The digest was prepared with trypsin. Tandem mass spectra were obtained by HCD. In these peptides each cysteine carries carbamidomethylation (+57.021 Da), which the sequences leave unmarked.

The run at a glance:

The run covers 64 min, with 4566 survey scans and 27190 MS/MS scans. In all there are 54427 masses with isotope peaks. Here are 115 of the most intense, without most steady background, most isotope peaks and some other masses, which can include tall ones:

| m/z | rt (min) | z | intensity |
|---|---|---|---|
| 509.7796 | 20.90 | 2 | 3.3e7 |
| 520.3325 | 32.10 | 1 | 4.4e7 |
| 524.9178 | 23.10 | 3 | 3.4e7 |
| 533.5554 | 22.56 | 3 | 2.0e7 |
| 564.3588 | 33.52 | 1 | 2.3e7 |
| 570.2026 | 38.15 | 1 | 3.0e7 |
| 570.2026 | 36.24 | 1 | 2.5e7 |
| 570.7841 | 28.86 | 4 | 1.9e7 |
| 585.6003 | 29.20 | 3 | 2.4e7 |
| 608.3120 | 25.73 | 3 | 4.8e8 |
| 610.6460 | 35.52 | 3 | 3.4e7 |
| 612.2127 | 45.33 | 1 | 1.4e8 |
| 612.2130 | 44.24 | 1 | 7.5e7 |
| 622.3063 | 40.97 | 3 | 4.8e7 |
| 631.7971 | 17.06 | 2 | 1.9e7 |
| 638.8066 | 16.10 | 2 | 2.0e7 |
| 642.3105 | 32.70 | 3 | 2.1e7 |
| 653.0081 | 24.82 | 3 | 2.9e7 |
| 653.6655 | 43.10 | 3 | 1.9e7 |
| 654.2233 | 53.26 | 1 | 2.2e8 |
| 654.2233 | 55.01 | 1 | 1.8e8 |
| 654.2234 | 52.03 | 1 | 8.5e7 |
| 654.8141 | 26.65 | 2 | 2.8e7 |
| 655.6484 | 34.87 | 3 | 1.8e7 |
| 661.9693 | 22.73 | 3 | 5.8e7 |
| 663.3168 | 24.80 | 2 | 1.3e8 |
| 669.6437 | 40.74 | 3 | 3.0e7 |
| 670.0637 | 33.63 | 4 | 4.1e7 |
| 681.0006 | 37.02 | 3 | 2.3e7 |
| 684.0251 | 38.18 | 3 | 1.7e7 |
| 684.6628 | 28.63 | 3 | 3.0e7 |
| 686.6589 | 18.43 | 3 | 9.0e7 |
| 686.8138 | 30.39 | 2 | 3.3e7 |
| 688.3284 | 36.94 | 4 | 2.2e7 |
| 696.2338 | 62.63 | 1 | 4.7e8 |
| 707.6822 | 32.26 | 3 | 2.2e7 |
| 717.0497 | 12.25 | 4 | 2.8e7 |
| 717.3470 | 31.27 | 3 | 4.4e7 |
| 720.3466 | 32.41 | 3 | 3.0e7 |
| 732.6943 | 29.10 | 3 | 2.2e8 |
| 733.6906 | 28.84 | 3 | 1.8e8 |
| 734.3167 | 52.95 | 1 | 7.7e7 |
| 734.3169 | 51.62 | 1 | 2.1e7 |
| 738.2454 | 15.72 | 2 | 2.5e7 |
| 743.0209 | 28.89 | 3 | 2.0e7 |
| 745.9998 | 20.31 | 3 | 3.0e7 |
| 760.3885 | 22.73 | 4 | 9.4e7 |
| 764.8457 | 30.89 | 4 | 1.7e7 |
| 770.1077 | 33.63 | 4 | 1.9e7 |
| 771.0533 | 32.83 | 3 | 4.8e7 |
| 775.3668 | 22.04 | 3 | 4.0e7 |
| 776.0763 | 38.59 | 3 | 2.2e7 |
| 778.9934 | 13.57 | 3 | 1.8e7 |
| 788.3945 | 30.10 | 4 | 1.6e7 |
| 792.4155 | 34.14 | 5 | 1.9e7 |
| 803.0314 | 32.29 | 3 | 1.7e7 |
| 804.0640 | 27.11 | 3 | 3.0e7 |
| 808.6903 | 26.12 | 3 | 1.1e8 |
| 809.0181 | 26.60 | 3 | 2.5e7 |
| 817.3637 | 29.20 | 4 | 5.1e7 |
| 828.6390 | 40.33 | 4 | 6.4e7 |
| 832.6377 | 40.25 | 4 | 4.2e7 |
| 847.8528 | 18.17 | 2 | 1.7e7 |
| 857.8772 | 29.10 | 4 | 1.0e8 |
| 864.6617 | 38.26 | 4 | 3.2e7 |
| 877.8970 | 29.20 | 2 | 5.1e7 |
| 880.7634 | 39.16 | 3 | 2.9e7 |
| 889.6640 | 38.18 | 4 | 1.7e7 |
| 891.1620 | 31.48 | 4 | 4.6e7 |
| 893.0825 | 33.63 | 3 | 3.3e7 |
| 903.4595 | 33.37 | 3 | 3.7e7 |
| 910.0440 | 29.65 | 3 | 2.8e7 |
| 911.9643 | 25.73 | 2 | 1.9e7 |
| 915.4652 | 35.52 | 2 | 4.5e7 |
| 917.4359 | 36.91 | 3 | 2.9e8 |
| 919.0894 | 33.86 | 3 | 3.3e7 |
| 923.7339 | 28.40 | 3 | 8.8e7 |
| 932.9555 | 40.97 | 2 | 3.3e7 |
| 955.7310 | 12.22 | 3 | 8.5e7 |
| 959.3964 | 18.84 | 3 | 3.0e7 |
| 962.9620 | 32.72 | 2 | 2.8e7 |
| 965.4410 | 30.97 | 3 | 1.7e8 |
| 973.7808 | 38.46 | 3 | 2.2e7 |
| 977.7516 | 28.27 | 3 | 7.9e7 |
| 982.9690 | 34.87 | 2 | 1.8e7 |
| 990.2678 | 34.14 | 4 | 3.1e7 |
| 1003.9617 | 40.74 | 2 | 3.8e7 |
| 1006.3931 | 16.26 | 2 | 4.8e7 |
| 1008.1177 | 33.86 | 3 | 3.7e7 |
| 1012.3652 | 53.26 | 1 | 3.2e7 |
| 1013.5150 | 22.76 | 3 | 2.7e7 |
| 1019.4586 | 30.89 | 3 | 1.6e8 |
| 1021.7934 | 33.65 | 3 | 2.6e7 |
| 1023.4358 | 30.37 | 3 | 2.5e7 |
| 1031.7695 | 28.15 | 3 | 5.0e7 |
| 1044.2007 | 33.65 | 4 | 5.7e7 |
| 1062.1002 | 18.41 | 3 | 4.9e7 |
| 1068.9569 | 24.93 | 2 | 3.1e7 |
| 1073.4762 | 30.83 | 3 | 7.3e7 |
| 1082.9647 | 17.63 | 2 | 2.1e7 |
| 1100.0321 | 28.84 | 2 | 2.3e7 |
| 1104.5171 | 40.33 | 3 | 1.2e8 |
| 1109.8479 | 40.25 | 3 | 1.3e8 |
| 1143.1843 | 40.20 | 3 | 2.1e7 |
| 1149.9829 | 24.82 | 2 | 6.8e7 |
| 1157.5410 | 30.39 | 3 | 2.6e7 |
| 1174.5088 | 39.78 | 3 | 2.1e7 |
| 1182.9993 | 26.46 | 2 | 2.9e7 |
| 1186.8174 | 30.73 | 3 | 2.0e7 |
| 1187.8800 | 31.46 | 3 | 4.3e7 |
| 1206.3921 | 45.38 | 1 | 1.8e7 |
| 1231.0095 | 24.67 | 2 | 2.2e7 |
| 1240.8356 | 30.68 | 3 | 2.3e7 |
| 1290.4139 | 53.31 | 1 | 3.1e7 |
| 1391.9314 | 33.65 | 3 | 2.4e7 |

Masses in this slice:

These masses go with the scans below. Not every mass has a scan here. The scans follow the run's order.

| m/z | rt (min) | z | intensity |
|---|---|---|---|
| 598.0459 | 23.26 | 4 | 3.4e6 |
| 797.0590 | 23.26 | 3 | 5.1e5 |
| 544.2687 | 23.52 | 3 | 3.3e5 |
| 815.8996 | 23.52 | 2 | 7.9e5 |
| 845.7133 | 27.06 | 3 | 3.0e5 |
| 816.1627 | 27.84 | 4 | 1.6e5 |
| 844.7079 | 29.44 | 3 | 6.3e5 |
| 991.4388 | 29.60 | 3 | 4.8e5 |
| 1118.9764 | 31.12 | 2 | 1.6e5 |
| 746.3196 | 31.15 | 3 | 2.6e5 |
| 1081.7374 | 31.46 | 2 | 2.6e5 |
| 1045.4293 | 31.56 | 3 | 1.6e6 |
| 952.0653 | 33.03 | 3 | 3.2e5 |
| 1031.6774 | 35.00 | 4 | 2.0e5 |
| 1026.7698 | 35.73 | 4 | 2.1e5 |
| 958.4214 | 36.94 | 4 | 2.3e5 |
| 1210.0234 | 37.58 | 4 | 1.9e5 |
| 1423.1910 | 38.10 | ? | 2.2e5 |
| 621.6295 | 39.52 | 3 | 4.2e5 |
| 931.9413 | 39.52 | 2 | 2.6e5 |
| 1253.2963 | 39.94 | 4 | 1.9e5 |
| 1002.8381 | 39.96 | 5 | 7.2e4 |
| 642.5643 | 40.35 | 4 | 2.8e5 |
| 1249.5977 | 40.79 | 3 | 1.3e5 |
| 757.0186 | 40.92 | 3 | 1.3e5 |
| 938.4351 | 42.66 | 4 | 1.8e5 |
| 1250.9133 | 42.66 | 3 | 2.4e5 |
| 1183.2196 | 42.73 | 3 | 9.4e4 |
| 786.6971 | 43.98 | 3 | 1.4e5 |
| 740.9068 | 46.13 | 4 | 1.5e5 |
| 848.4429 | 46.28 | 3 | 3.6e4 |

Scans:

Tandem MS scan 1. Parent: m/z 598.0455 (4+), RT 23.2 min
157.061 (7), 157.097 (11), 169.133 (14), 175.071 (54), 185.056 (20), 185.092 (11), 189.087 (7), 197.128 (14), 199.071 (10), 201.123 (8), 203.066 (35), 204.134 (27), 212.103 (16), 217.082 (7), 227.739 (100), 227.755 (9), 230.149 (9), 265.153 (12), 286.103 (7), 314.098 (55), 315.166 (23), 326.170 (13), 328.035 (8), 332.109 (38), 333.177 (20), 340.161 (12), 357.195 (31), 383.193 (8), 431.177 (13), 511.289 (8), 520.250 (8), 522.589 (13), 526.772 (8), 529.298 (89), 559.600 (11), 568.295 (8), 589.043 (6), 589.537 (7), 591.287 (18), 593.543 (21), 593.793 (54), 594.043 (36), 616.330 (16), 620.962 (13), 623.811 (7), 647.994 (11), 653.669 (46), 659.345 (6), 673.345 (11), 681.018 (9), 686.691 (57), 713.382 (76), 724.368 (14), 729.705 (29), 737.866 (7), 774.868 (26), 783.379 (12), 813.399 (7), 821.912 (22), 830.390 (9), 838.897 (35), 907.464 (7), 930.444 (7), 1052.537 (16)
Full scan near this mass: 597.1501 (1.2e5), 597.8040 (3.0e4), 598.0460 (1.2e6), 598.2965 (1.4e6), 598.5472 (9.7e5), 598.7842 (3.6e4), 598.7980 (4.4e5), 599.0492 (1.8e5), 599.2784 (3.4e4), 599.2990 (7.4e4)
Peak annotations: 204.13 -> y2, 333.18 -> y3, 529.30 -> y5, 265.15 -> y5(2+), 616.33 -> y6, 713.38 -> y7, 357.20 -> y7(2+), 1052.54 -> y10, 526.77 -> y10(2+), 821.91 -> y16(2+), 653.67 -> y19(3+), 686.69 -> y20(3+), 729.71 -> y21(3+), 203.07 -> b2, 332.11 -> b3, 431.18 -> b4, 774.87 -> b15(2+), 838.90 -> b16(2+), 559.60 -> b16(3+), 620.96 -> b18(3+), 315.17 -> y3-H2O, 511.29 -> y5-H2O, 813.40 -> y16-NH3(2+), 185.06 -> b2-H2O, 314.10 -> b3-H2O, 830.39 -> b16-NH3(2+), 175.07 -> a2, 593.54 -> precursor-H2O(4+), 593.79 -> precursor-NH3(4+), 157.10 -> int GV, 169.13 -> int PV-CO, 185.09 -> int PS, 189.09 -> int ST, 197.13 -> int PV, 199.07 -> int SE-H2O, 212.10 -> int PN, 217.08 -> int SE, 230.15 -> int TK, 326.17 -> int PVE, 340.16 -> int PNQ, 383.19 -> int PEGV, 520.25 -> int PEGVH, 591.29 -> int PEGVHA, 594.04 -> precursor-NH3(4+)+i
Putative peptide: DSEVSTKPEGVHAPNQPSPVEGK - 0.99

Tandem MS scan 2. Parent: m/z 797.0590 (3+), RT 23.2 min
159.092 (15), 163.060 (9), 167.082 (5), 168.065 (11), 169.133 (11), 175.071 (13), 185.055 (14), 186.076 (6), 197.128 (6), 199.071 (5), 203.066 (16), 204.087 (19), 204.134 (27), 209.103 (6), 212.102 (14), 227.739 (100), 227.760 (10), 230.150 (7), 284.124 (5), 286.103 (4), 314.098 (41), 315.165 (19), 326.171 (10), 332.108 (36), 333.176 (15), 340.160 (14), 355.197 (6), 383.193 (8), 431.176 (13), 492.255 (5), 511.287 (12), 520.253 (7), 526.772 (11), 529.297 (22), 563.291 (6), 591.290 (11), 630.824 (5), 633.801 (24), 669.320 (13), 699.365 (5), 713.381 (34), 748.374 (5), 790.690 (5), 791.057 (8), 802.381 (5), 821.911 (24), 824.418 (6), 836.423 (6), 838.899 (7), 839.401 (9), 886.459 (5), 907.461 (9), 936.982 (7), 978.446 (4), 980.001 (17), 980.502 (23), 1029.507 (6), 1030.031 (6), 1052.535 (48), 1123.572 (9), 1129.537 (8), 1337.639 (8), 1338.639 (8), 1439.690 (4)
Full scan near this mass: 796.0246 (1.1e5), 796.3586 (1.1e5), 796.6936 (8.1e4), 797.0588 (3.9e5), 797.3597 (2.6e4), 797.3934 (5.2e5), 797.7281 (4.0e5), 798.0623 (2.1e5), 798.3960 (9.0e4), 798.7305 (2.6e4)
Same neutral mass as scan 1, in a different charge state and at about the same time. The peaks in common include scan 1's b16(2+), y2, y3, y5, y7, y10, y10(2+) and y16(2+).
Peak annotations: 204.13 -> y2, 333.18 -> y3, 529.30 -> y5, 713.38 -> y7, 1052.54 -> y10, 526.77 -> y10(2+), 1123.57 -> y11, 630.82 -> y12(2+), 821.91 -> y16(2+), 980.00 -> y19(2+), 203.07 -> b2, 332.11 -> b3, 431.18 -> b4, 1129.54 -> b11, 633.80 -> b12(2+), 1337.64 -> b13, 669.32 -> b13(2+), 838.90 -> b16(2+), 315.17 -> y3-H2O, 511.29 -> y5-H2O, 824.42 -> y8-NH3, 185.06 -> b2-H2O, 314.10 -> b3-H2O, 175.07 -> a2, 791.06 -> precursor-H2O(3+), 169.13 -> int PV-CO, 197.13 -> int PV, 209.10 -> int HA, 212.10 -> int PN, 230.15 -> int TK, 284.12 -> int PEG, 326.17 -> int PVE, 340.16 -> int PNQ, 355.20 -> int KPE, 383.19 -> int PEGV, 520.25 -> int PEGVH, 591.29 -> int PEGVHA, 839.40 -> b16(2+)+i, 980.50 -> y19(2+)+i, 1338.64 -> b13+i
Putative peptide: DSEVSTKPEGVHAPNQPSPVEGK - 0.99

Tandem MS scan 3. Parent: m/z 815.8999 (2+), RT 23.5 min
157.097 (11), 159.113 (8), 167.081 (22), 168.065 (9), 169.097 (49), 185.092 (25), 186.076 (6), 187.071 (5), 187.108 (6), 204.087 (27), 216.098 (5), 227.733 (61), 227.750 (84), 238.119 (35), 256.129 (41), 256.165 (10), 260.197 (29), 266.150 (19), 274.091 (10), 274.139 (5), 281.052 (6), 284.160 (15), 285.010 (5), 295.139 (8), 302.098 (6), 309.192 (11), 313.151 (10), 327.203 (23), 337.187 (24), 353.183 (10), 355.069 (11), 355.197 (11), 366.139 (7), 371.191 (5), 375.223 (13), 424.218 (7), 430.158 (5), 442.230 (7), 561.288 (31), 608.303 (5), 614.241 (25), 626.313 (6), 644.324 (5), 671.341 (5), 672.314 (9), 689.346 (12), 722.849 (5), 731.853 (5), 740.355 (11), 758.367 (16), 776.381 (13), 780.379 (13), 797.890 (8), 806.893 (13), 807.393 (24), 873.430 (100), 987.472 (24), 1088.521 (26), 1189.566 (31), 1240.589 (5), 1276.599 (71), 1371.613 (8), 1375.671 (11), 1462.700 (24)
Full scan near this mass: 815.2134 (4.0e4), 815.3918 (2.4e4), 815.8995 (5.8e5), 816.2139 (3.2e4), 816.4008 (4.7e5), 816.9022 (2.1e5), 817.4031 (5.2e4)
Peak annotations: 260.20 -> y2, 375.22 -> y3, 561.29 -> y5, 689.35 -> y6, 776.38 -> y7, 873.43 -> y8, 987.47 -> y9, 1088.52 -> y10, 1189.57 -> y11, 1276.60 -> y12, 1375.67 -> y13, 1462.70 -> y14, 731.85 -> y14(2+), 780.38 -> y15(2+), 169.10 -> b2, 256.13 -> b3, 355.20 -> b4, 442.23 -> b5, 644.32 -> b7, 758.37 -> b8, 1371.61 -> b14, 671.34 -> y6-H2O, 672.31 -> y6-NH3, 722.85 -> y14-H2O(2+), 238.12 -> b3-H2O, 337.19 -> b4-H2O, 424.22 -> b5-H2O, 626.31 -> b7-H2O, 740.36 -> b8-H2O, 327.20 -> a4, 806.89 -> precursor-H2O(2+), 807.39 -> precursor-NH3(2+), 157.10 -> int PS-CO, 159.11 -> int SV-CO, 167.08 -> int PS-H2O, 185.09 -> int PS, 187.07 -> int GE, 187.11 -> int SV, 216.10 -> int TN, 266.15 -> int PSV-H2O, 274.14 -> int SVS, 284.16 -> int PSV, 295.14 -> int TNP-H2O, 302.10 -> int GED, 313.15 -> int TNP, 371.19 -> int PSVS, 430.16 -> int QGED, 614.24 -> int PSQGED
Putative peptide: APSVSTTNPSQGEDLK - 0.99

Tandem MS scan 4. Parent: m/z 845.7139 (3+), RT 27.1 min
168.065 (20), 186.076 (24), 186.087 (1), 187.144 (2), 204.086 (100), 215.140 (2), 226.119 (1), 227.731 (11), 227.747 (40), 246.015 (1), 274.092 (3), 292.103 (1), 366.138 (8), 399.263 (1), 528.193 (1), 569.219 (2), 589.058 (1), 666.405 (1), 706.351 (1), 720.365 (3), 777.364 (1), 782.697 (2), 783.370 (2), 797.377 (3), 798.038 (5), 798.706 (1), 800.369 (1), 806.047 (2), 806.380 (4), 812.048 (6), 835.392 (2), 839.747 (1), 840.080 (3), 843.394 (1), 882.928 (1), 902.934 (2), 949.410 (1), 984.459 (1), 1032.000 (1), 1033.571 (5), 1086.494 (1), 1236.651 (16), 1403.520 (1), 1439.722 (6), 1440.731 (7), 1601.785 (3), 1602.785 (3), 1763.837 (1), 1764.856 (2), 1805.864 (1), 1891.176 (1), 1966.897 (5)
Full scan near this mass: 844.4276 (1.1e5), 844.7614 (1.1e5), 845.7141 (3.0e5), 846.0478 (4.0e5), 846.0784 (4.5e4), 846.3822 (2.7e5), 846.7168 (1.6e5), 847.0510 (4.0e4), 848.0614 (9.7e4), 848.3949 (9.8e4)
Peak annotations: 706.35 -> y6, 215.14 -> b2, 399.26 -> b4, 187.14 -> a2, 168.07 -> oxonium HexNAc-2H2O, 186.08 -> oxonium HexNAc-H2O, 204.09 -> oxonium HexNAc, 366.14 -> oxonium HexHexNAc, 528.19 -> oxonium Hex2HexNAc, 720.37 -> Y2(2+), 1033.57 -> Y0, 1236.65 -> Y1, 1439.72 -> Y2, 1601.79 -> Y3, 1763.84 -> Y4, 186.09 -> int AN, 1440.73 -> Y2+i, 1602.79 -> Y3+i
Putative peptide: TIIANLTCK with an N-glycan of about 1502 Da, composition not settled - 0.90

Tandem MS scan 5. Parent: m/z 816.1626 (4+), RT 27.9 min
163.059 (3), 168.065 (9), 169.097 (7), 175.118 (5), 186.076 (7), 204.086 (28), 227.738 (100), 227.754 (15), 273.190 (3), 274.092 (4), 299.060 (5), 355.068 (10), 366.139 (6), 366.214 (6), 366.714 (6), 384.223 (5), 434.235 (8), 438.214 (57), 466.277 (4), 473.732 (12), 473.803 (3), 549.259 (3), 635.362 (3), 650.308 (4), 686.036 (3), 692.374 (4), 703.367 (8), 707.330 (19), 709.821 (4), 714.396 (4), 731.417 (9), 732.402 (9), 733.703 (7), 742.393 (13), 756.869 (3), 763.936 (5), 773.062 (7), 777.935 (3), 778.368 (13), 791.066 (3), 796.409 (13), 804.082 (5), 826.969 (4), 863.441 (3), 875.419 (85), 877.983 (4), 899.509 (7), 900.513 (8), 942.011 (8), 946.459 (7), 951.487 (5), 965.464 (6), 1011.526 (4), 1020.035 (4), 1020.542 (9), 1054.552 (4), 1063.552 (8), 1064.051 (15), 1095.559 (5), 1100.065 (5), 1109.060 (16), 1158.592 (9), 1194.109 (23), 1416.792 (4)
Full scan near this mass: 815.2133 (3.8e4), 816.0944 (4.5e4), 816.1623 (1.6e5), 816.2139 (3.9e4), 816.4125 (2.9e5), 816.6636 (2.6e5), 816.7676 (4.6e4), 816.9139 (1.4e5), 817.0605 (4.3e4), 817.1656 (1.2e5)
Peak annotations: 175.12 -> y1, 434.24 -> y4, 549.26 -> y5, 650.31 -> y6, 707.33 -> y7, 778.37 -> y8, 875.42 -> y9, 438.21 -> y9(2+), 946.46 -> y10, 473.73 -> y10(2+), 384.22 -> b4, 1416.79 -> b15, 826.97 -> b17(2+), 942.01 -> b19(2+), 1109.06 -> b22(2+), 1158.59 -> b23(2+), 1194.11 -> b24(2+), 796.41 -> b24(3+), 366.21 -> b4-H2O, 1020.04 -> b21-H2O(2+), 169.10 -> int PA, 1020.54 -> b21-H2O(2+)+i
Putative peptide: AALQPGRPAPVTVTGHVTESSCVAPAGTDATSR - 0.90

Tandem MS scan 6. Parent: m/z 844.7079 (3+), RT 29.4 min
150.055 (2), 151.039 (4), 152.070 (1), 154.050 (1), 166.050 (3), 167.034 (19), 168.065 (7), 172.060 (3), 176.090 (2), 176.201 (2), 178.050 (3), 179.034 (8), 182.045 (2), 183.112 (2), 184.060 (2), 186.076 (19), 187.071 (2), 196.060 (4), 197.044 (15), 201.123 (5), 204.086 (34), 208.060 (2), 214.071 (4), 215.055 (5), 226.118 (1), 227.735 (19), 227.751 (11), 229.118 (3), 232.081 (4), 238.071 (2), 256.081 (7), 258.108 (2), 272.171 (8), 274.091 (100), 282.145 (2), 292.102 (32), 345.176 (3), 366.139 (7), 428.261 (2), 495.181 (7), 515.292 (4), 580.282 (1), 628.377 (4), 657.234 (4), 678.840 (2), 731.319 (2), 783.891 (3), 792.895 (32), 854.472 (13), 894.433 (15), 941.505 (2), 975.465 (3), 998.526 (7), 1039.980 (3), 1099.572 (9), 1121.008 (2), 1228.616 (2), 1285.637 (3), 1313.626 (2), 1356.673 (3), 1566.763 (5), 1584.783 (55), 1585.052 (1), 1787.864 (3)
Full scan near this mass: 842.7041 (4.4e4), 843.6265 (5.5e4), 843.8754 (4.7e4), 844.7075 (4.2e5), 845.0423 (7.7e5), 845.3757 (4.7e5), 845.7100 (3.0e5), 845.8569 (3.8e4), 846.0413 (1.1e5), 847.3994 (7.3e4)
Peak annotations: 272.17 -> y2, 428.26 -> y4, 515.29 -> y5, 628.38 -> y6, 854.47 -> y8, 941.51 -> y9, 998.53 -> y10, 1099.57 -> y11, 1228.62 -> y12, 1285.64 -> y13, 1356.67 -> y14, 678.84 -> y14(2+), 229.12 -> b2, 731.32 -> b8, 1313.63 -> b14, 282.15 -> b3-H2O, 201.12 -> a2, 168.07 -> oxonium HexNAc-2H2O, 186.08 -> oxonium HexNAc-H2O, 204.09 -> oxonium HexNAc, 274.09 -> oxonium NeuAc-H2O, 292.10 -> oxonium NeuAc, 366.14 -> oxonium HexHexNAc, 657.23 -> oxonium HexHexNAcNeuAc, 792.90 -> Y0(2+), 894.43 -> Y1(2+), 1584.78 -> Y0, 1787.86 -> Y1, 187.07 -> int GE, 258.11 -> int AGE
Putative peptide: EVAGETGSPELSGVPR with O-linked sugar of composition HexNAc1Hex1NeuAc2 (+947.323 Da) (unlocalised) - 0.90

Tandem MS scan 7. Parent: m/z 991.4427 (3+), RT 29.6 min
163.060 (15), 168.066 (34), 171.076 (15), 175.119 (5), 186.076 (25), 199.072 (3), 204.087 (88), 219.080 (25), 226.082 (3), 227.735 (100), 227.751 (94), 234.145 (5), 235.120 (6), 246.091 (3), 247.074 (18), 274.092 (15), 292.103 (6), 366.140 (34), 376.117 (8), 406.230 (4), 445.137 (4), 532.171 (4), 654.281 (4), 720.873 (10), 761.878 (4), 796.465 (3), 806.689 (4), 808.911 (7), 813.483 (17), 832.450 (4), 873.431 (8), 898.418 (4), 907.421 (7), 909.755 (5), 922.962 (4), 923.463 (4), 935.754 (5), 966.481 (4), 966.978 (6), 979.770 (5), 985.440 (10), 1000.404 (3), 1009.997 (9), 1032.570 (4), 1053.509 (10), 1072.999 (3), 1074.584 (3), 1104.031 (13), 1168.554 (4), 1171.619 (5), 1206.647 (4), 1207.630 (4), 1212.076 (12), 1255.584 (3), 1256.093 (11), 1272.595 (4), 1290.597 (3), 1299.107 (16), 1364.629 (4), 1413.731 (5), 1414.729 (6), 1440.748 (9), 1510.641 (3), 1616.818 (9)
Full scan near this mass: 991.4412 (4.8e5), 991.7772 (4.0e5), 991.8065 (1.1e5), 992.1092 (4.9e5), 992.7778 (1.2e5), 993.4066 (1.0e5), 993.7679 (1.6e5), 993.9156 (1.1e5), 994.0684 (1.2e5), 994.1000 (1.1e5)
Peak annotations: 234.15 -> y2, 406.23 -> y4, 832.45 -> y8, 1032.57 -> y10, 1206.65 -> y12, 1440.75 -> y14, 720.87 -> y14(2+), 873.43 -> y17(2+), 922.96 -> y18(2+), 966.48 -> y19(2+), 1010.00 -> y20(2+), 1053.51 -> y21(2+), 1104.03 -> y22(2+), 1168.55 -> y23(2+), 1212.08 -> y24(2+), 1255.58 -> y25(2+), 1299.11 -> y26(2+), 247.07 -> b2, 376.12 -> b3, 1290.60 -> y26-NH3(2+), 445.14 -> b4-H2O, 532.17 -> b5-H2O, 219.08 -> a2, 985.44 -> precursor-H2O(3+), 923.46 -> y18(2+)+i, 966.98 -> y19(2+)+i
Putative peptide: N[Deamidated]MESSSETSSSVSSMPHSSSIANLQTASK - 0.98

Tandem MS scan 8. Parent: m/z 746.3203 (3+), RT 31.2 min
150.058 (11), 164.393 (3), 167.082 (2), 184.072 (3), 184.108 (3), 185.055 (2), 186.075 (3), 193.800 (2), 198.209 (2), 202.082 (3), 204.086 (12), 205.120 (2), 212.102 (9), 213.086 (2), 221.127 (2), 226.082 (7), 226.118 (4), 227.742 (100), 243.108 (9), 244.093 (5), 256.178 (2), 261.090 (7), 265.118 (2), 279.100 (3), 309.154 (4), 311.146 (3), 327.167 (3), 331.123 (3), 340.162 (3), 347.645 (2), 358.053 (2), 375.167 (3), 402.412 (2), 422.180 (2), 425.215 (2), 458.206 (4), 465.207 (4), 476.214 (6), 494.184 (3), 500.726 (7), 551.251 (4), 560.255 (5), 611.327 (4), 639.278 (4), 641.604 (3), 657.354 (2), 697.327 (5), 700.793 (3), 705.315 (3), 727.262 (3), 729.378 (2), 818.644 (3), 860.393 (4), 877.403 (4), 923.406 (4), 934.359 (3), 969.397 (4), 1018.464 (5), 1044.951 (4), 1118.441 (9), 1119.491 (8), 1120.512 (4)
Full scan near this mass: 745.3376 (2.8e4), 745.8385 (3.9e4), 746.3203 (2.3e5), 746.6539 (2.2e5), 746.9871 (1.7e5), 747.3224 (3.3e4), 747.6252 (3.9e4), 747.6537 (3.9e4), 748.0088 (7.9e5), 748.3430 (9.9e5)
Peak annotations: 150.06 -> y1, 279.10 -> y2, 1118.44 -> y9, 243.11 -> b2, 340.16 -> b3, 697.33 -> b6, 860.39 -> b7, 1018.46 -> b9, 261.09 -> y2-H2O, 727.26 -> y6-NH3, 226.08 -> b2-NH3, 551.25 -> b5-H2O, 309.15 -> int PQT-H2O, 327.17 -> int PQT, 331.12 -> int SNE, 375.17 -> int PNY, 476.21 -> int TPNY, 639.28 -> int PNYTY, 705.32 -> int PQTQYS
Putative peptide: NQPQTQYSATPNYTYSNEM - 0.90

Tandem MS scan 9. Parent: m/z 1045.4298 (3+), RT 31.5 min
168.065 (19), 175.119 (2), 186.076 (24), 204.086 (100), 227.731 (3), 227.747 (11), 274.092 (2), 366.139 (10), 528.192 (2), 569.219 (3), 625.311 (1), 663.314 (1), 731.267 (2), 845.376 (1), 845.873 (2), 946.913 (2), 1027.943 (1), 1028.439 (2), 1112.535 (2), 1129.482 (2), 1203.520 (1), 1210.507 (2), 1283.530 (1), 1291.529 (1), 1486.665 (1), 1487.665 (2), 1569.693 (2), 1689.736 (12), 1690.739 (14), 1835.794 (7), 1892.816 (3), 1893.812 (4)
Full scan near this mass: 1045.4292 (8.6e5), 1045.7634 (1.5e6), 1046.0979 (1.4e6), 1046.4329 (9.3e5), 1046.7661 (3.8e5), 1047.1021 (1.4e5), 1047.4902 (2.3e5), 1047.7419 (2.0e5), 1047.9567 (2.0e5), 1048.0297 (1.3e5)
Peak annotations: nothing assigned
Putative peptide: no peptide assigned

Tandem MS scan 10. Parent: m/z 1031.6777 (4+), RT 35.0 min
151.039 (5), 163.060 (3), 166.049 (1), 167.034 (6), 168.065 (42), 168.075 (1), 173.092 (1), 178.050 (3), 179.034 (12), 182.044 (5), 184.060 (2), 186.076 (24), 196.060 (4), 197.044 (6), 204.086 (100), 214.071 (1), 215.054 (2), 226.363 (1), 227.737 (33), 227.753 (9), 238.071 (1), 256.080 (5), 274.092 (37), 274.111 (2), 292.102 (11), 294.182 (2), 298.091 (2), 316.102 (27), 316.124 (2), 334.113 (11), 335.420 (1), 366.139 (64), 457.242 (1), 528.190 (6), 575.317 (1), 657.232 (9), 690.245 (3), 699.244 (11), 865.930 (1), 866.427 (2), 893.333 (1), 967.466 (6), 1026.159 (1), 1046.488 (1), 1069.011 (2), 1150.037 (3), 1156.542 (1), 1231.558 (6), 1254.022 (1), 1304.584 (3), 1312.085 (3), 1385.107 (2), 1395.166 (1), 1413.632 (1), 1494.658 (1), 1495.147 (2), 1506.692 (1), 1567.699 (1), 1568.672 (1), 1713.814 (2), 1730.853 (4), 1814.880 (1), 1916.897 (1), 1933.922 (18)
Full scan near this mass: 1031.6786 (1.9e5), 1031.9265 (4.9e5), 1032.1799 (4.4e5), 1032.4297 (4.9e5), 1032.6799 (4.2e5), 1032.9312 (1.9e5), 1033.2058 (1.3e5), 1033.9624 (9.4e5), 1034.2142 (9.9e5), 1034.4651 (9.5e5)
Peak annotations: 294.18 -> y2, 457.24 -> y3, 1156.54 -> y10, 173.09 -> b2, 575.32 -> b6, 1567.70 -> b15-NH3, 168.07 -> oxonium HexNAc-2H2O, 186.08 -> oxonium HexNAc-H2O, 204.09 -> oxonium HexNAc, 274.09 -> oxonium NeuAc-H2O, 292.10 -> oxonium NeuAc, 366.14 -> oxonium HexHexNAc, 528.19 -> oxonium Hex2HexNAc, 657.23 -> oxonium HexHexNAcNeuAc, 865.93 -> Y0(2+), 967.47 -> Y1(2+), 1069.01 -> Y2(2+), 1150.04 -> Y3(2+), 1312.09 -> Y5(2+), 1730.85 -> Y0, 1933.92 -> Y1, 866.43 -> Y0(2+)+i
Putative peptide: TALAAFNAQNNGTYFK, glycosylated (about 2393 Da of glycan, composition uncertain) - 0.90

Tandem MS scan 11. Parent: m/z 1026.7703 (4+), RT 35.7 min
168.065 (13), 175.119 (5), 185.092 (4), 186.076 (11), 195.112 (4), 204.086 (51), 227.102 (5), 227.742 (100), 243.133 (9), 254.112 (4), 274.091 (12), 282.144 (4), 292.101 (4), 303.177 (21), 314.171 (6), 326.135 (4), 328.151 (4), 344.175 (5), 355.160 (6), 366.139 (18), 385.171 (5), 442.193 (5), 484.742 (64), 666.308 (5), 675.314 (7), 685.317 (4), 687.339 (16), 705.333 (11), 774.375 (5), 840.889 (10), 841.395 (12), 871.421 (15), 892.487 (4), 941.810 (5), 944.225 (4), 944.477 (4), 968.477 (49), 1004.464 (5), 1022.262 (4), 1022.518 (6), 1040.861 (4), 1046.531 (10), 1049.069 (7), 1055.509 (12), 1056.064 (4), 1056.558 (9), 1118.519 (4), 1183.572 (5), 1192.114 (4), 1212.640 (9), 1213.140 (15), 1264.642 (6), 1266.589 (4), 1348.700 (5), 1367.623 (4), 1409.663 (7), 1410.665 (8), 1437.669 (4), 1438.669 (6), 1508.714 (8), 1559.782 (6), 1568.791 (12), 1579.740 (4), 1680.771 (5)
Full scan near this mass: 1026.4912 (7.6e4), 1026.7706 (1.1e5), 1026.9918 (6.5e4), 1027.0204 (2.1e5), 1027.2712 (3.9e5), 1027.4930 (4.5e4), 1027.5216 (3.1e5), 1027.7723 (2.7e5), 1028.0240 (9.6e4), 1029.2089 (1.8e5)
Peak annotations: 175.12 -> y1, 303.18 -> y2, 687.34 -> y6, 344.18 -> y6(2+), 774.38 -> y7, 871.42 -> y8, 968.48 -> y9, 484.74 -> y9(2+), 1055.51 -> y10, 1183.57 -> y11, 1409.66 -> y13, 705.33 -> y13(2+), 1680.77 -> y16, 840.89 -> y16(2+), 1004.46 -> y19(2+), 243.13 -> b2, 314.17 -> b3, 1049.07 -> b21(2+), 1212.64 -> b24(2+), 1568.79 -> b31(2+), 1022.26 -> precursor-H2O(4+), 1022.52 -> precursor-NH3(4+), 185.09 -> int PS, 195.11 -> int PP, 227.10 -> int EP, 282.14 -> int SPP, 328.15 -> int PTE, 355.16 -> int PEQ, 385.17 -> int PATD, 442.19 -> int SPEQ, 685.32 -> int PPYPTE, 841.40 -> y16(2+)+i, 1213.14 -> b24(2+)+i, 1410.67 -> y13+i
Putative peptide: LEAPPPPNLGSGLGTKPLPPYPTEPSSPEQSPPSPATDQR - 0.90

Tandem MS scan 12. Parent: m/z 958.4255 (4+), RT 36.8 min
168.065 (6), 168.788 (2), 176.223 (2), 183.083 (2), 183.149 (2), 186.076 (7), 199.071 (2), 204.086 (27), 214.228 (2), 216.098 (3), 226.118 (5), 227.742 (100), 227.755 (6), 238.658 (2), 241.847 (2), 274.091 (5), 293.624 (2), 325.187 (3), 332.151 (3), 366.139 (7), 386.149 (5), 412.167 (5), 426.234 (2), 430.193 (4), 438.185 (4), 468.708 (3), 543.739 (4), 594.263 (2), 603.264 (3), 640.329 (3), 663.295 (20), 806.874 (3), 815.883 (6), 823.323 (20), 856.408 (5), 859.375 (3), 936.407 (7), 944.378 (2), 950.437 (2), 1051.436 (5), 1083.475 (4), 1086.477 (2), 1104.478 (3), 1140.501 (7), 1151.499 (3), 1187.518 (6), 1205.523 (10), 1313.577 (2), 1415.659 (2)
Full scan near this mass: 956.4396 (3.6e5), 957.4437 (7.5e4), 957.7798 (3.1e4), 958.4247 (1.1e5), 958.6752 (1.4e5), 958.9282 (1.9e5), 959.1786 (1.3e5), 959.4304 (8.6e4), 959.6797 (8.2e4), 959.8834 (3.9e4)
Peak annotations: 438.19 -> y3, 663.30 -> y5, 332.15 -> y5(2+), 823.32 -> y6, 412.17 -> y6(2+), 936.41 -> y7, 468.71 -> y7(2+), 1083.48 -> y8, 1140.50 -> y9, 944.38 -> y16(2+), 1051.44 -> y18(2+), 1151.50 -> y20(2+), 1313.58 -> y23(2+), 859.38 -> b9, 1104.48 -> b12, 1205.52 -> b13, 1415.66 -> b15, 226.12 -> b3-H2O, 1086.48 -> b12-H2O, 1187.52 -> b13-H2O, 325.19 -> int PIN, 386.15 -> int CPQ, 426.23 -> int TPIN, 430.19 -> int NTVD, 640.33 -> int PINTVD
Putative peptide: VGSQGSDLDSSATPINTVDVNNESSSEGFICPQCMK - 0.90

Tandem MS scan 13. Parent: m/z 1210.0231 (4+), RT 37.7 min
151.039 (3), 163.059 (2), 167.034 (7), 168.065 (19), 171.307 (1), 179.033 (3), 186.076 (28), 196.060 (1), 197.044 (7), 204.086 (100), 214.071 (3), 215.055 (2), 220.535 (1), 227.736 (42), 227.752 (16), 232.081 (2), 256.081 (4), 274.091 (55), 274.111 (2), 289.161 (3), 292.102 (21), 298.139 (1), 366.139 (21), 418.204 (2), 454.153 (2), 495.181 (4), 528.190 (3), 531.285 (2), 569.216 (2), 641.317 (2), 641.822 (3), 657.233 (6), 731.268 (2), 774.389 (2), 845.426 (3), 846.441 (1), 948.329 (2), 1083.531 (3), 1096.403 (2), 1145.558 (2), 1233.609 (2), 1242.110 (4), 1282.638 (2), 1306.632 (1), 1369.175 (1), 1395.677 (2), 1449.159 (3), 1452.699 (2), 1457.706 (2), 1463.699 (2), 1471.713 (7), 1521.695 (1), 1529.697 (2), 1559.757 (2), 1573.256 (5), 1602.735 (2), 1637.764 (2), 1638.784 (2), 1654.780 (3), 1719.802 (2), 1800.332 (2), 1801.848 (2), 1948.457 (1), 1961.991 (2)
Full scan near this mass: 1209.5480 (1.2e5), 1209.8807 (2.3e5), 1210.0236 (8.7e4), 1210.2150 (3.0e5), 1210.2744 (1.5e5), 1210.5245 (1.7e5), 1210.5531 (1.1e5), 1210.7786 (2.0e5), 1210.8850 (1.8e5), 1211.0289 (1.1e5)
Peak annotations: nothing assigned
Putative peptide: no peptide assigned

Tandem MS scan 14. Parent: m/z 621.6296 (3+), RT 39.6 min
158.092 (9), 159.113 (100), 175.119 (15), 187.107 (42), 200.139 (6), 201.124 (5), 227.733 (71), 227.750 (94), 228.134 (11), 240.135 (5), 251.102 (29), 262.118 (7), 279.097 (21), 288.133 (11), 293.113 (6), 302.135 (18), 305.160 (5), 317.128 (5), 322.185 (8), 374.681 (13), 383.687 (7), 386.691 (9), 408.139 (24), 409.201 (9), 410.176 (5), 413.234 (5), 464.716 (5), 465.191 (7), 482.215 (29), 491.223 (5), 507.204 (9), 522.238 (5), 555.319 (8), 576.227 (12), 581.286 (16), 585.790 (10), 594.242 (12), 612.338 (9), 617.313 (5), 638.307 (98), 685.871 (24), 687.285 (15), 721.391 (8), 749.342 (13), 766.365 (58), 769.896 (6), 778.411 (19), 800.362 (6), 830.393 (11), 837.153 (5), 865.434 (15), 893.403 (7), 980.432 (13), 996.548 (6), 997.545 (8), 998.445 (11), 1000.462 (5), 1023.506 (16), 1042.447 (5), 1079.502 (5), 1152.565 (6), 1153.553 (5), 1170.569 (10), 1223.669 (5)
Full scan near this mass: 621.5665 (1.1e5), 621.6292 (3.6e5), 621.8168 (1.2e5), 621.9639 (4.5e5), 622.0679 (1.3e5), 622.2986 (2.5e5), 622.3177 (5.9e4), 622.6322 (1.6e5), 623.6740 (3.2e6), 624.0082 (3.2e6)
Peak annotations: 175.12 -> y1, 322.19 -> y2, 482.22 -> y3, 581.29 -> y4, 638.31 -> y5, 766.37 -> y6, 383.69 -> y6(2+), 865.43 -> y7, 1023.51 -> y9, 1170.57 -> y10, 585.79 -> y10(2+), 187.11 -> b2, 302.14 -> b3, 594.24 -> b5, 998.45 -> b9, 158.09 -> y1-NH3, 305.16 -> y2-NH3, 749.34 -> y6-NH3, 1152.57 -> y10-H2O, 1153.55 -> y10-NH3, 576.23 -> b5-H2O, 980.43 -> b9-H2O, 1079.50 -> b10-H2O, 159.11 -> a2, 200.14 -> int VQ-CO, 201.12 -> int TV, 228.13 -> int VQ, 251.10 -> int DY-CO, 279.10 -> int DY, 293.11 -> int YE, 317.13 -> int GVC, 408.14 -> int DYE, 507.20 -> int VDYE
Putative peptide: SVDYEVFGTVQGVCFR - 0.99

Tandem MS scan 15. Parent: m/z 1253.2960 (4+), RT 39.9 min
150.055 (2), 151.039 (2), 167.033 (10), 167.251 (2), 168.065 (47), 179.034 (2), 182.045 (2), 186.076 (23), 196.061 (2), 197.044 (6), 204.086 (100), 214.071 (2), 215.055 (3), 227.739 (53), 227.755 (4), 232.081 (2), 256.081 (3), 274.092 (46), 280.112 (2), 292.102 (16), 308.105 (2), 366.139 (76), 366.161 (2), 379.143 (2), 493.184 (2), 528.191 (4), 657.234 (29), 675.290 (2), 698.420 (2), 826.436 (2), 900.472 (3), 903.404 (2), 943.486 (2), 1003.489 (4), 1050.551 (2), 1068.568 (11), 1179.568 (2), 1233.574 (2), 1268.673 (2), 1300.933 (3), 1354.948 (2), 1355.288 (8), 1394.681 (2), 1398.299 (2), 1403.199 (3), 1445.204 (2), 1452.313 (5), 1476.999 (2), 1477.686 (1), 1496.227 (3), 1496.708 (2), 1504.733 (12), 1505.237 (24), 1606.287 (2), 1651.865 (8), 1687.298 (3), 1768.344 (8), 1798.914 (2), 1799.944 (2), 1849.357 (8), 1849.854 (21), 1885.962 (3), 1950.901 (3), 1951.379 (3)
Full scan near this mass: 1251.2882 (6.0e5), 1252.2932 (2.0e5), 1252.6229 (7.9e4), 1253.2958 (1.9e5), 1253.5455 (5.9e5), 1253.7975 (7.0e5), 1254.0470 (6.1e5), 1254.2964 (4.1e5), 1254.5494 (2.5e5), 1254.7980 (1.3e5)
Peak annotations: 698.42 -> y6, 900.47 -> y8, 1068.57 -> y10, 1268.67 -> y12, 1651.87 -> y16, 826.44 -> y16(2+), 1798.91 -> y17, 1885.96 -> y18, 943.49 -> y18(2+), 308.11 -> b2, 379.14 -> b3, 493.18 -> b4, 1050.55 -> y10-H2O, 675.29 -> b6-H2O, 903.40 -> b8-NH3, 1233.57 -> b11-H2O, 280.11 -> a2, 168.07 -> oxonium HexNAc-2H2O, 186.08 -> oxonium HexNAc-H2O, 204.09 -> oxonium HexNAc, 274.09 -> oxonium NeuAc-H2O, 292.10 -> oxonium NeuAc, 366.14 -> oxonium HexHexNAc, 528.19 -> oxonium Hex2HexNAc, 657.23 -> oxonium HexHexNAcNeuAc, 1003.49 -> Y1(3+), 1403.20 -> Y0(2+), 1504.73 -> Y1(2+), 1606.29 -> Y2(2+), 1687.30 -> Y3(2+), 1768.34 -> Y4(2+), 1849.36 -> Y5(2+), 1505.24 -> Y1(2+)+i, 1849.85 -> Y5(2+)+i
Putative peptide: CFANTVN[Glycan:HexNAc4Hex5NeuAc2]LSFPSAQSLPASDTHLTVK - 0.90

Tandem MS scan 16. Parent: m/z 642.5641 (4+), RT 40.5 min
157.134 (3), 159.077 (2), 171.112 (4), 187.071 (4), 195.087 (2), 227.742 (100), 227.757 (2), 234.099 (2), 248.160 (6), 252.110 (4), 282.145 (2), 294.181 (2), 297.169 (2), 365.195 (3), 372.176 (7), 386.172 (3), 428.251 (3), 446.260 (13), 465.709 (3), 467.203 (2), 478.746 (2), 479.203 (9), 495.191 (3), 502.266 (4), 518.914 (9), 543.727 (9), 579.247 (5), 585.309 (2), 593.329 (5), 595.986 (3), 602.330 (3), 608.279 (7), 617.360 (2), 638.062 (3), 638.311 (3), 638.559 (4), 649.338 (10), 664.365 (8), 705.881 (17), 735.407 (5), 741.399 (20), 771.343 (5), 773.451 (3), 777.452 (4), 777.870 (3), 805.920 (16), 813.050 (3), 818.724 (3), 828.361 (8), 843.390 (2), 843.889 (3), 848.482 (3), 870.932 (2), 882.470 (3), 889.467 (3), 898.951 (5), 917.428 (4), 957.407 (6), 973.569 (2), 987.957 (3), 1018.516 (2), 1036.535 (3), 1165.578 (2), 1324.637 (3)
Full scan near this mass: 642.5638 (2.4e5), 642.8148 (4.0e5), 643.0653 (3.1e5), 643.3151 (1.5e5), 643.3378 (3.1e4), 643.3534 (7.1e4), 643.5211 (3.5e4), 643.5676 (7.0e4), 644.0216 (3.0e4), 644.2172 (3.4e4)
Peak annotations: 248.16 -> y2, 446.26 -> y4, 593.33 -> y5, 297.17 -> y5(2+), 664.37 -> y6, 735.41 -> y7, 882.47 -> y8, 585.31 -> y10(2+), 649.34 -> y11(2+), 705.88 -> y12(2+), 741.40 -> y13(2+), 805.92 -> y14(2+), 898.95 -> y16(2+), 818.72 -> y23(3+), 171.11 -> b2, 365.20 -> b4, 608.28 -> b7, 771.34 -> b8, 386.17 -> b8(2+), 828.36 -> b9, 957.41 -> b10, 479.20 -> b10(2+), 543.73 -> b11(2+), 579.25 -> b12(2+), 777.87 -> b15(2+), 518.91 -> b15(3+), 843.39 -> b16(2+), 987.96 -> b19(2+), 428.25 -> y4-H2O, 638.06 -> precursor-H2O(4+), 638.31 -> precursor-NH3(4+), 159.08 -> int GE-CO, 187.07 -> int GE, 195.09 -> int GH, 252.11 -> int GGH, 638.56 -> precursor-NH3(4+)+i, 843.89 -> b16(2+)+i
Putative peptide: IGGHGGEYGEEALQRMFAAFPTTK - 0.99

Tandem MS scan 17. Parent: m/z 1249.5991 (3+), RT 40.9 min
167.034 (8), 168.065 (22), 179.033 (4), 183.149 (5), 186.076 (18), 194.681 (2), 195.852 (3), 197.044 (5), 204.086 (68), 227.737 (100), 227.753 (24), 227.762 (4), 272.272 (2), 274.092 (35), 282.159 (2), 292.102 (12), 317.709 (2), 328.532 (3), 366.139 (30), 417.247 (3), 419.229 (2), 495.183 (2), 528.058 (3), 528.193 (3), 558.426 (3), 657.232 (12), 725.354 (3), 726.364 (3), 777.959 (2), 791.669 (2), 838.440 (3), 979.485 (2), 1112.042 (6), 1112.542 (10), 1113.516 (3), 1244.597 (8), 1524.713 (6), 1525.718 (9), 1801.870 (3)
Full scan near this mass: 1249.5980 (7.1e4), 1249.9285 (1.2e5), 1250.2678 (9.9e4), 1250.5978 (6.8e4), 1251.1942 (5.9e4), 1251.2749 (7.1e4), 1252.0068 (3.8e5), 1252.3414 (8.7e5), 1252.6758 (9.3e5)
Peak annotations: 417.25 -> y4, 1112.04 -> y23(2+), 725.35 -> b7, 838.44 -> b8, 1524.71 -> b15, 1112.54 -> y23(2+)+i, 1525.72 -> b15+i
Putative peptide: ASQLSTHLPTCAEGAPIGSGSSDSSMLDSATSLIQAAK - 0.60; none of these - 0.40

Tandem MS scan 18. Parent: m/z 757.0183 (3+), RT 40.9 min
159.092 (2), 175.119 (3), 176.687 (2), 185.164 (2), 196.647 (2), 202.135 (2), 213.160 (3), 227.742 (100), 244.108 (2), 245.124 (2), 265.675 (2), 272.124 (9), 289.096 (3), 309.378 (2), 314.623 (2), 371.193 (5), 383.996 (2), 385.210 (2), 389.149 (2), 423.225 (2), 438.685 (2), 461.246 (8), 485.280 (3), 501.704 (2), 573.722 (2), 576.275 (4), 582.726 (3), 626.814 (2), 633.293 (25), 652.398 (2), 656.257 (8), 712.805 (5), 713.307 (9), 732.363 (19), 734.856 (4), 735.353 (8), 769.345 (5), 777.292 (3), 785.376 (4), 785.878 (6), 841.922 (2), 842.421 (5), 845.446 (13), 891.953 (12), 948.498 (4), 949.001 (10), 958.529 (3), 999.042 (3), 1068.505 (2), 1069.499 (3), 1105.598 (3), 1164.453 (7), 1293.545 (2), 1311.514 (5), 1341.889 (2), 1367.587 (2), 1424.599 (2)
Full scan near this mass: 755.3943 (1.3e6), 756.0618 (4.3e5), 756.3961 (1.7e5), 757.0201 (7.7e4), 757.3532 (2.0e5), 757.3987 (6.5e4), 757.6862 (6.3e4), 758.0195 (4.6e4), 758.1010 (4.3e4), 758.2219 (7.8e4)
Peak annotations: 175.12 -> y1, 461.25 -> y4, 576.28 -> y5, 633.29 -> y6, 732.36 -> y7, 845.45 -> y8, 423.23 -> y8(2+), 958.53 -> y9, 1105.60 -> y10, 389.15 -> b3, 777.29 -> b6, 1164.45 -> b10, 1311.51 -> b11, 1424.60 -> b12, 245.12 -> y2-NH3, 272.12 -> int VGD, 289.10 -> int CGA, 385.21 -> int IVGD
Putative peptide: QMEVCEVCGAFLIVGDAQSR - 0.99

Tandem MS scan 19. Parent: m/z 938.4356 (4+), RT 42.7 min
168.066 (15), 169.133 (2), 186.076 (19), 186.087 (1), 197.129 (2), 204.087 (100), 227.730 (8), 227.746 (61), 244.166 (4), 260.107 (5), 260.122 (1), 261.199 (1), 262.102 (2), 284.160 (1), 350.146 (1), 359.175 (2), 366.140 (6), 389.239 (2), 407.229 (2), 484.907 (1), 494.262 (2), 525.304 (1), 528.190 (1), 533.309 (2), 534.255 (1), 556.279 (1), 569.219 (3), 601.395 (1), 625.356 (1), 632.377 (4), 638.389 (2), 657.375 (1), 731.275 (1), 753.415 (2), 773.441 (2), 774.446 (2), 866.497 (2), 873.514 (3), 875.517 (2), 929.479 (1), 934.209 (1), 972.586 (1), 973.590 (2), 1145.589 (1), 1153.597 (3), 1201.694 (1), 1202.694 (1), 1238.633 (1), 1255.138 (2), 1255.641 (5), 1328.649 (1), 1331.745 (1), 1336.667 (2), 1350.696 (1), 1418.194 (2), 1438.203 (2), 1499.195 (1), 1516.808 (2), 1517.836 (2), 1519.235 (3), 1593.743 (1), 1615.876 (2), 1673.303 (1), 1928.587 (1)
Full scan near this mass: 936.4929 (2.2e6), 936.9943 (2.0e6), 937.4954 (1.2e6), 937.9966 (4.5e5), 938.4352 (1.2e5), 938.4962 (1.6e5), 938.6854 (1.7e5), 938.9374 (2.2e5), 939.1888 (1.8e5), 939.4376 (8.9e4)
Peak annotations: 244.17 -> y2, 407.23 -> y3, 494.26 -> y4, 1350.70 -> y11, 625.36 -> b6, 753.42 -> b7, 866.50 -> b8, 168.07 -> oxonium HexNAc-2H2O, 186.08 -> oxonium HexNAc-H2O, 204.09 -> oxonium HexNAc, 366.14 -> oxonium HexHexNAc, 528.19 -> oxonium Hex2HexNAc, 1153.60 -> Y1(2+), 1255.14 -> Y2(2+), 169.13 -> int PV-CO, 197.13 -> int PV, 284.16 -> int PVS, 525.30 -> int PVSLQ, 638.39 -> int PVSLQI, 1255.64 -> Y2(2+)+i
Putative peptide: LDPVSLQILQTWNTSYPK carrying about 1648 Da of N-glycan of unsettled composition - 0.90

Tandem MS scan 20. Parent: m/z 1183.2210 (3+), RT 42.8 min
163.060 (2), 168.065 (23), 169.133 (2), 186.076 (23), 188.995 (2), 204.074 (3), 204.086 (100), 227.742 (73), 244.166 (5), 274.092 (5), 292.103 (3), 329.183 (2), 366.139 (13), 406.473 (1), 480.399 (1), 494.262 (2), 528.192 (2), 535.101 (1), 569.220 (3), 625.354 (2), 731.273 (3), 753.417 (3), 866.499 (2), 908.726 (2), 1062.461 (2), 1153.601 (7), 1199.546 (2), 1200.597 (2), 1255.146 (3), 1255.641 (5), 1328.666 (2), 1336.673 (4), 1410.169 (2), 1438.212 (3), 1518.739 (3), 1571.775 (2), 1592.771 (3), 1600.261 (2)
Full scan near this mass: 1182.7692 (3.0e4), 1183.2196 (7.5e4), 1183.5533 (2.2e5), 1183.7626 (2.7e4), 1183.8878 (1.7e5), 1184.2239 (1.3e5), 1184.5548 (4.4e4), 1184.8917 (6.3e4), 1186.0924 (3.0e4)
Peak annotations: 244.17 -> y2, 494.26 -> y4, 625.35 -> b6, 753.42 -> b7, 866.50 -> b8, 168.07 -> oxonium HexNAc-2H2O, 186.08 -> oxonium HexNAc-H2O, 204.09 -> oxonium HexNAc, 366.14 -> oxonium HexHexNAc, 528.19 -> oxonium Hex2HexNAc, 1153.60 -> Y1(2+), 1255.15 -> Y2(2+), 329.18 -> int SLQ, 1255.64 -> Y2(2+)+i
Putative peptide: LDPVSLQILQTWNTSYPK with an N-glycan of about 1445 Da, composition not settled - 0.90

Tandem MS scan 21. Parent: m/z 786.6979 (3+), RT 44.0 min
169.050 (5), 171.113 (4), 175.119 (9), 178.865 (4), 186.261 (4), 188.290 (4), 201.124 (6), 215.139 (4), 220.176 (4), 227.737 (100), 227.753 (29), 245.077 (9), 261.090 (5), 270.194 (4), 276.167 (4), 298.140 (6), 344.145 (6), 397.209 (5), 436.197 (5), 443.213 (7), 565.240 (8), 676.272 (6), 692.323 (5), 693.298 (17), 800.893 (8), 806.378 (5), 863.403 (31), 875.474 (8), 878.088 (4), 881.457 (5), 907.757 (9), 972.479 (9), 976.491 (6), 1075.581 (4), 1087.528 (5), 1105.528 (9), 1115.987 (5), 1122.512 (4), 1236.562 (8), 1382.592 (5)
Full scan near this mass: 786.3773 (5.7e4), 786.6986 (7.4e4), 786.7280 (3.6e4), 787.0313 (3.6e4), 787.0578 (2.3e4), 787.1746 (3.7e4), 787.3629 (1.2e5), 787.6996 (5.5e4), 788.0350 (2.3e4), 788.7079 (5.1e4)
Peak annotations: 175.12 -> y1, 276.17 -> y2, 436.20 -> y3, 565.24 -> y4, 693.30 -> y5, 806.38 -> y6, 863.40 -> y7, 976.49 -> y8, 1105.53 -> y9, 1236.56 -> y10, 245.08 -> b2, 344.15 -> b3, 443.21 -> b4, 1122.51 -> b10, 1382.59 -> b12, 676.27 -> y5-NH3, 1087.53 -> y9-H2O
Putative peptide: EDVVTACYALMELGIQECTR - 0.99

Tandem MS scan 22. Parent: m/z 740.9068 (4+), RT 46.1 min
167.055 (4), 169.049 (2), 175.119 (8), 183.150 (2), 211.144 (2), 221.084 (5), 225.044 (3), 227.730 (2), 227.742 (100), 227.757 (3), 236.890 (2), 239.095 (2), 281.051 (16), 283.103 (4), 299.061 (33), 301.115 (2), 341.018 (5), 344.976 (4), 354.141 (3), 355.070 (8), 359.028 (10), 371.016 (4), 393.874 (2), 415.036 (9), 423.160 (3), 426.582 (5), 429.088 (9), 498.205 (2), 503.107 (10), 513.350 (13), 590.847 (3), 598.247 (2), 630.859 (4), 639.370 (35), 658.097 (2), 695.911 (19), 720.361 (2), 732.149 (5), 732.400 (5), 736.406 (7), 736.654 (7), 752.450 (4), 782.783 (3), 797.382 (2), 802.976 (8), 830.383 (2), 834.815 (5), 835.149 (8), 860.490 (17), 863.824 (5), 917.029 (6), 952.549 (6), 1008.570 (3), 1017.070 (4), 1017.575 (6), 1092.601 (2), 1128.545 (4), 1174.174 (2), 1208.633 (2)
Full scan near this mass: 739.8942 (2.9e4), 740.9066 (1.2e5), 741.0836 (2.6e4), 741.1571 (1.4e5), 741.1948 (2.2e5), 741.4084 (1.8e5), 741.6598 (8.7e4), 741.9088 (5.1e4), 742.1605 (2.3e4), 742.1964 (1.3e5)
Peak annotations: 175.12 -> y1, 513.35 -> y4, 590.85 -> y10(2+), 639.37 -> y11(2+), 426.58 -> y11(3+), 695.91 -> y12(2+), 752.45 -> y13(2+), 802.98 -> y14(2+), 860.49 -> y15(2+), 917.03 -> y16(2+), 952.55 -> y17(2+), 1017.07 -> y18(2+), 782.78 -> y21(3+), 834.82 -> y23(3+), 863.82 -> y24(3+), 301.12 -> b3, 1128.55 -> b12, 630.86 -> y11-NH3(2+), 283.10 -> b3-H2O, 354.14 -> b4-H2O, 598.25 -> b7-NH3, 797.38 -> b9-H2O, 736.41 -> precursor-H2O(4+), 736.65 -> precursor-NH3(4+), 835.15 -> y23(3+)+i, 1017.58 -> y18(2+)+i
Putative peptide: EGNASGVSLLEALDTILPPTRPTDKPLR - 0.99

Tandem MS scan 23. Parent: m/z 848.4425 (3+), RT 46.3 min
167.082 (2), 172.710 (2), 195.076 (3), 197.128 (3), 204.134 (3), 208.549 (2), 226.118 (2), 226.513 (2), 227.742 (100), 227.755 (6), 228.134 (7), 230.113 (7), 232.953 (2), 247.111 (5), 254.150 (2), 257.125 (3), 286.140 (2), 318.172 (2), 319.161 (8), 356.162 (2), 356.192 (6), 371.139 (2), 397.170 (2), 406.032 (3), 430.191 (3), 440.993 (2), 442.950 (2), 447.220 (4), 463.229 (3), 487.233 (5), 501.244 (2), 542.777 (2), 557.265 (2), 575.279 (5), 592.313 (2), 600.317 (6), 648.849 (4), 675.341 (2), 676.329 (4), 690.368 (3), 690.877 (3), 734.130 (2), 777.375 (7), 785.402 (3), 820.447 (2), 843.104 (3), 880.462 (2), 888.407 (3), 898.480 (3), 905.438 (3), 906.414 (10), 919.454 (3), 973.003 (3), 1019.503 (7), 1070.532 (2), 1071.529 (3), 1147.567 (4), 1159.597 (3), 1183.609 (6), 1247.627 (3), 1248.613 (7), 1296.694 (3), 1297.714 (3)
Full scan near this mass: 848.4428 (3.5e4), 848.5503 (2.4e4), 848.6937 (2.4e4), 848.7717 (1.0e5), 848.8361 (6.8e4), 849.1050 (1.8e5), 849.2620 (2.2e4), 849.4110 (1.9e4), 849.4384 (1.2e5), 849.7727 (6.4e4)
Peak annotations: 204.13 -> y2, 675.34 -> y6, 905.44 -> y8, 1247.63 -> y11, 228.13 -> b2, 356.19 -> b3, 487.23 -> b4, 600.32 -> b5, 785.40 -> b7, 898.48 -> b8, 1070.53 -> b10, 1183.61 -> b11, 1296.69 -> b12, 557.27 -> y5-NH3, 888.41 -> y8-NH3, 501.24 -> y9-NH3(2+), 880.46 -> b8-H2O, 286.14 -> int IDG, 1071.53 -> b10+i
Putative peptide: VQQMIGQIDGLITQLETTQQNGK - 0.99

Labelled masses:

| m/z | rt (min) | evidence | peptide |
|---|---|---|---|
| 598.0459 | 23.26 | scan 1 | DSEVSTKPEGVHAPNQPSPVEGK |
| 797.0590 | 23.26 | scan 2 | DSEVSTKPEGVHAPNQPSPVEGK |
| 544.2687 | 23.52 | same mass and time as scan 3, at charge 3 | APSVSTTNPSQGEDLK |
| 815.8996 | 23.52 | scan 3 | APSVSTTNPSQGEDLK |
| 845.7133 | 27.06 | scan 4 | TIIANLTCK with an N-glycan of about 1502 Da, composition not settled |
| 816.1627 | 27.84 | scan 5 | AALQPGRPAPVTVTGHVTESSCVAPAGTDATSR |
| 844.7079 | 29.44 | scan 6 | EVAGETGSPELSGVPR and O-linked sugar of composition HexNAc1Hex1NeuAc2 (+947.323 Da), position not fixed by the fragments |
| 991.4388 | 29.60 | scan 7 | N[Deamidated]MESSSETSSSVSSMPHSSSIANLQTASK |
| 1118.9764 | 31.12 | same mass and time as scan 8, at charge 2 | NQPQTQYSATPNYTYSNEM |
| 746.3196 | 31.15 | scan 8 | NQPQTQYSATPNYTYSNEM |
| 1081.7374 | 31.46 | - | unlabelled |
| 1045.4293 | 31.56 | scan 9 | unlabelled |
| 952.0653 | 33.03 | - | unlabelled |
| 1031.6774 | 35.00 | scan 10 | TALAAFNAQNNGTYFK, glycosylated (about 2393 Da of glycan, composition uncertain) |
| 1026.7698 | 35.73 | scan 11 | LEAPPPPNLGSGLGTKPLPPYPTEPSSPEQSPPSPATDQR |
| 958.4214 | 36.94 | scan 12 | VGSQGSDLDSSATPINTVDVNNESSSEGFICPQCMK |
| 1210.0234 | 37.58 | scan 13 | unlabelled |
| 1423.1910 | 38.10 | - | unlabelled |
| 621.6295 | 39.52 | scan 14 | SVDYEVFGTVQGVCFR |
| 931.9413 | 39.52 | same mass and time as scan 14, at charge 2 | SVDYEVFGTVQGVCFR |
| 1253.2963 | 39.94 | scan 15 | CFANTVN[Glycan:HexNAc4Hex5NeuAc2]LSFPSAQSLPASDTHLTVK |
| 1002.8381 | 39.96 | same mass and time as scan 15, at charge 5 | CFANTVN[Glycan:HexNAc4Hex5NeuAc2]LSFPSAQSLPASDTHLTVK |
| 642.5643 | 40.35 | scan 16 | IGGHGGEYGEEALQRMFAAFPTTK |
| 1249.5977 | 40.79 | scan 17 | ASQLSTHLPTCAEGAPIGSGSSDSSMLDSATSLIQAAK (uncertain) |
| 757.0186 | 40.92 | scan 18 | QMEVCEVCGAFLIVGDAQSR |
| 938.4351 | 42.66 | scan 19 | LDPVSLQILQTWNTSYPK with an N-glycan of about 1648 Da, composition not settled |
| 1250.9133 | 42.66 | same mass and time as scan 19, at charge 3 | LDPVSLQILQTWNTSYPK carrying about 1648 Da of N-glycan of unsettled composition |
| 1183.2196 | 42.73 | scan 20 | LDPVSLQILQTWNTSYPK, glycosylated (about 1445 Da of glycan, composition uncertain) |
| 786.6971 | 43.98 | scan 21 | EDVVTACYALMELGIQECTR |
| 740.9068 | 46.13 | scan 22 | EGNASGVSLLEALDTILPPTRPTDKPLR |
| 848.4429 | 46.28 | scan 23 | VQQMIGQIDGLITQLETTQQNGK |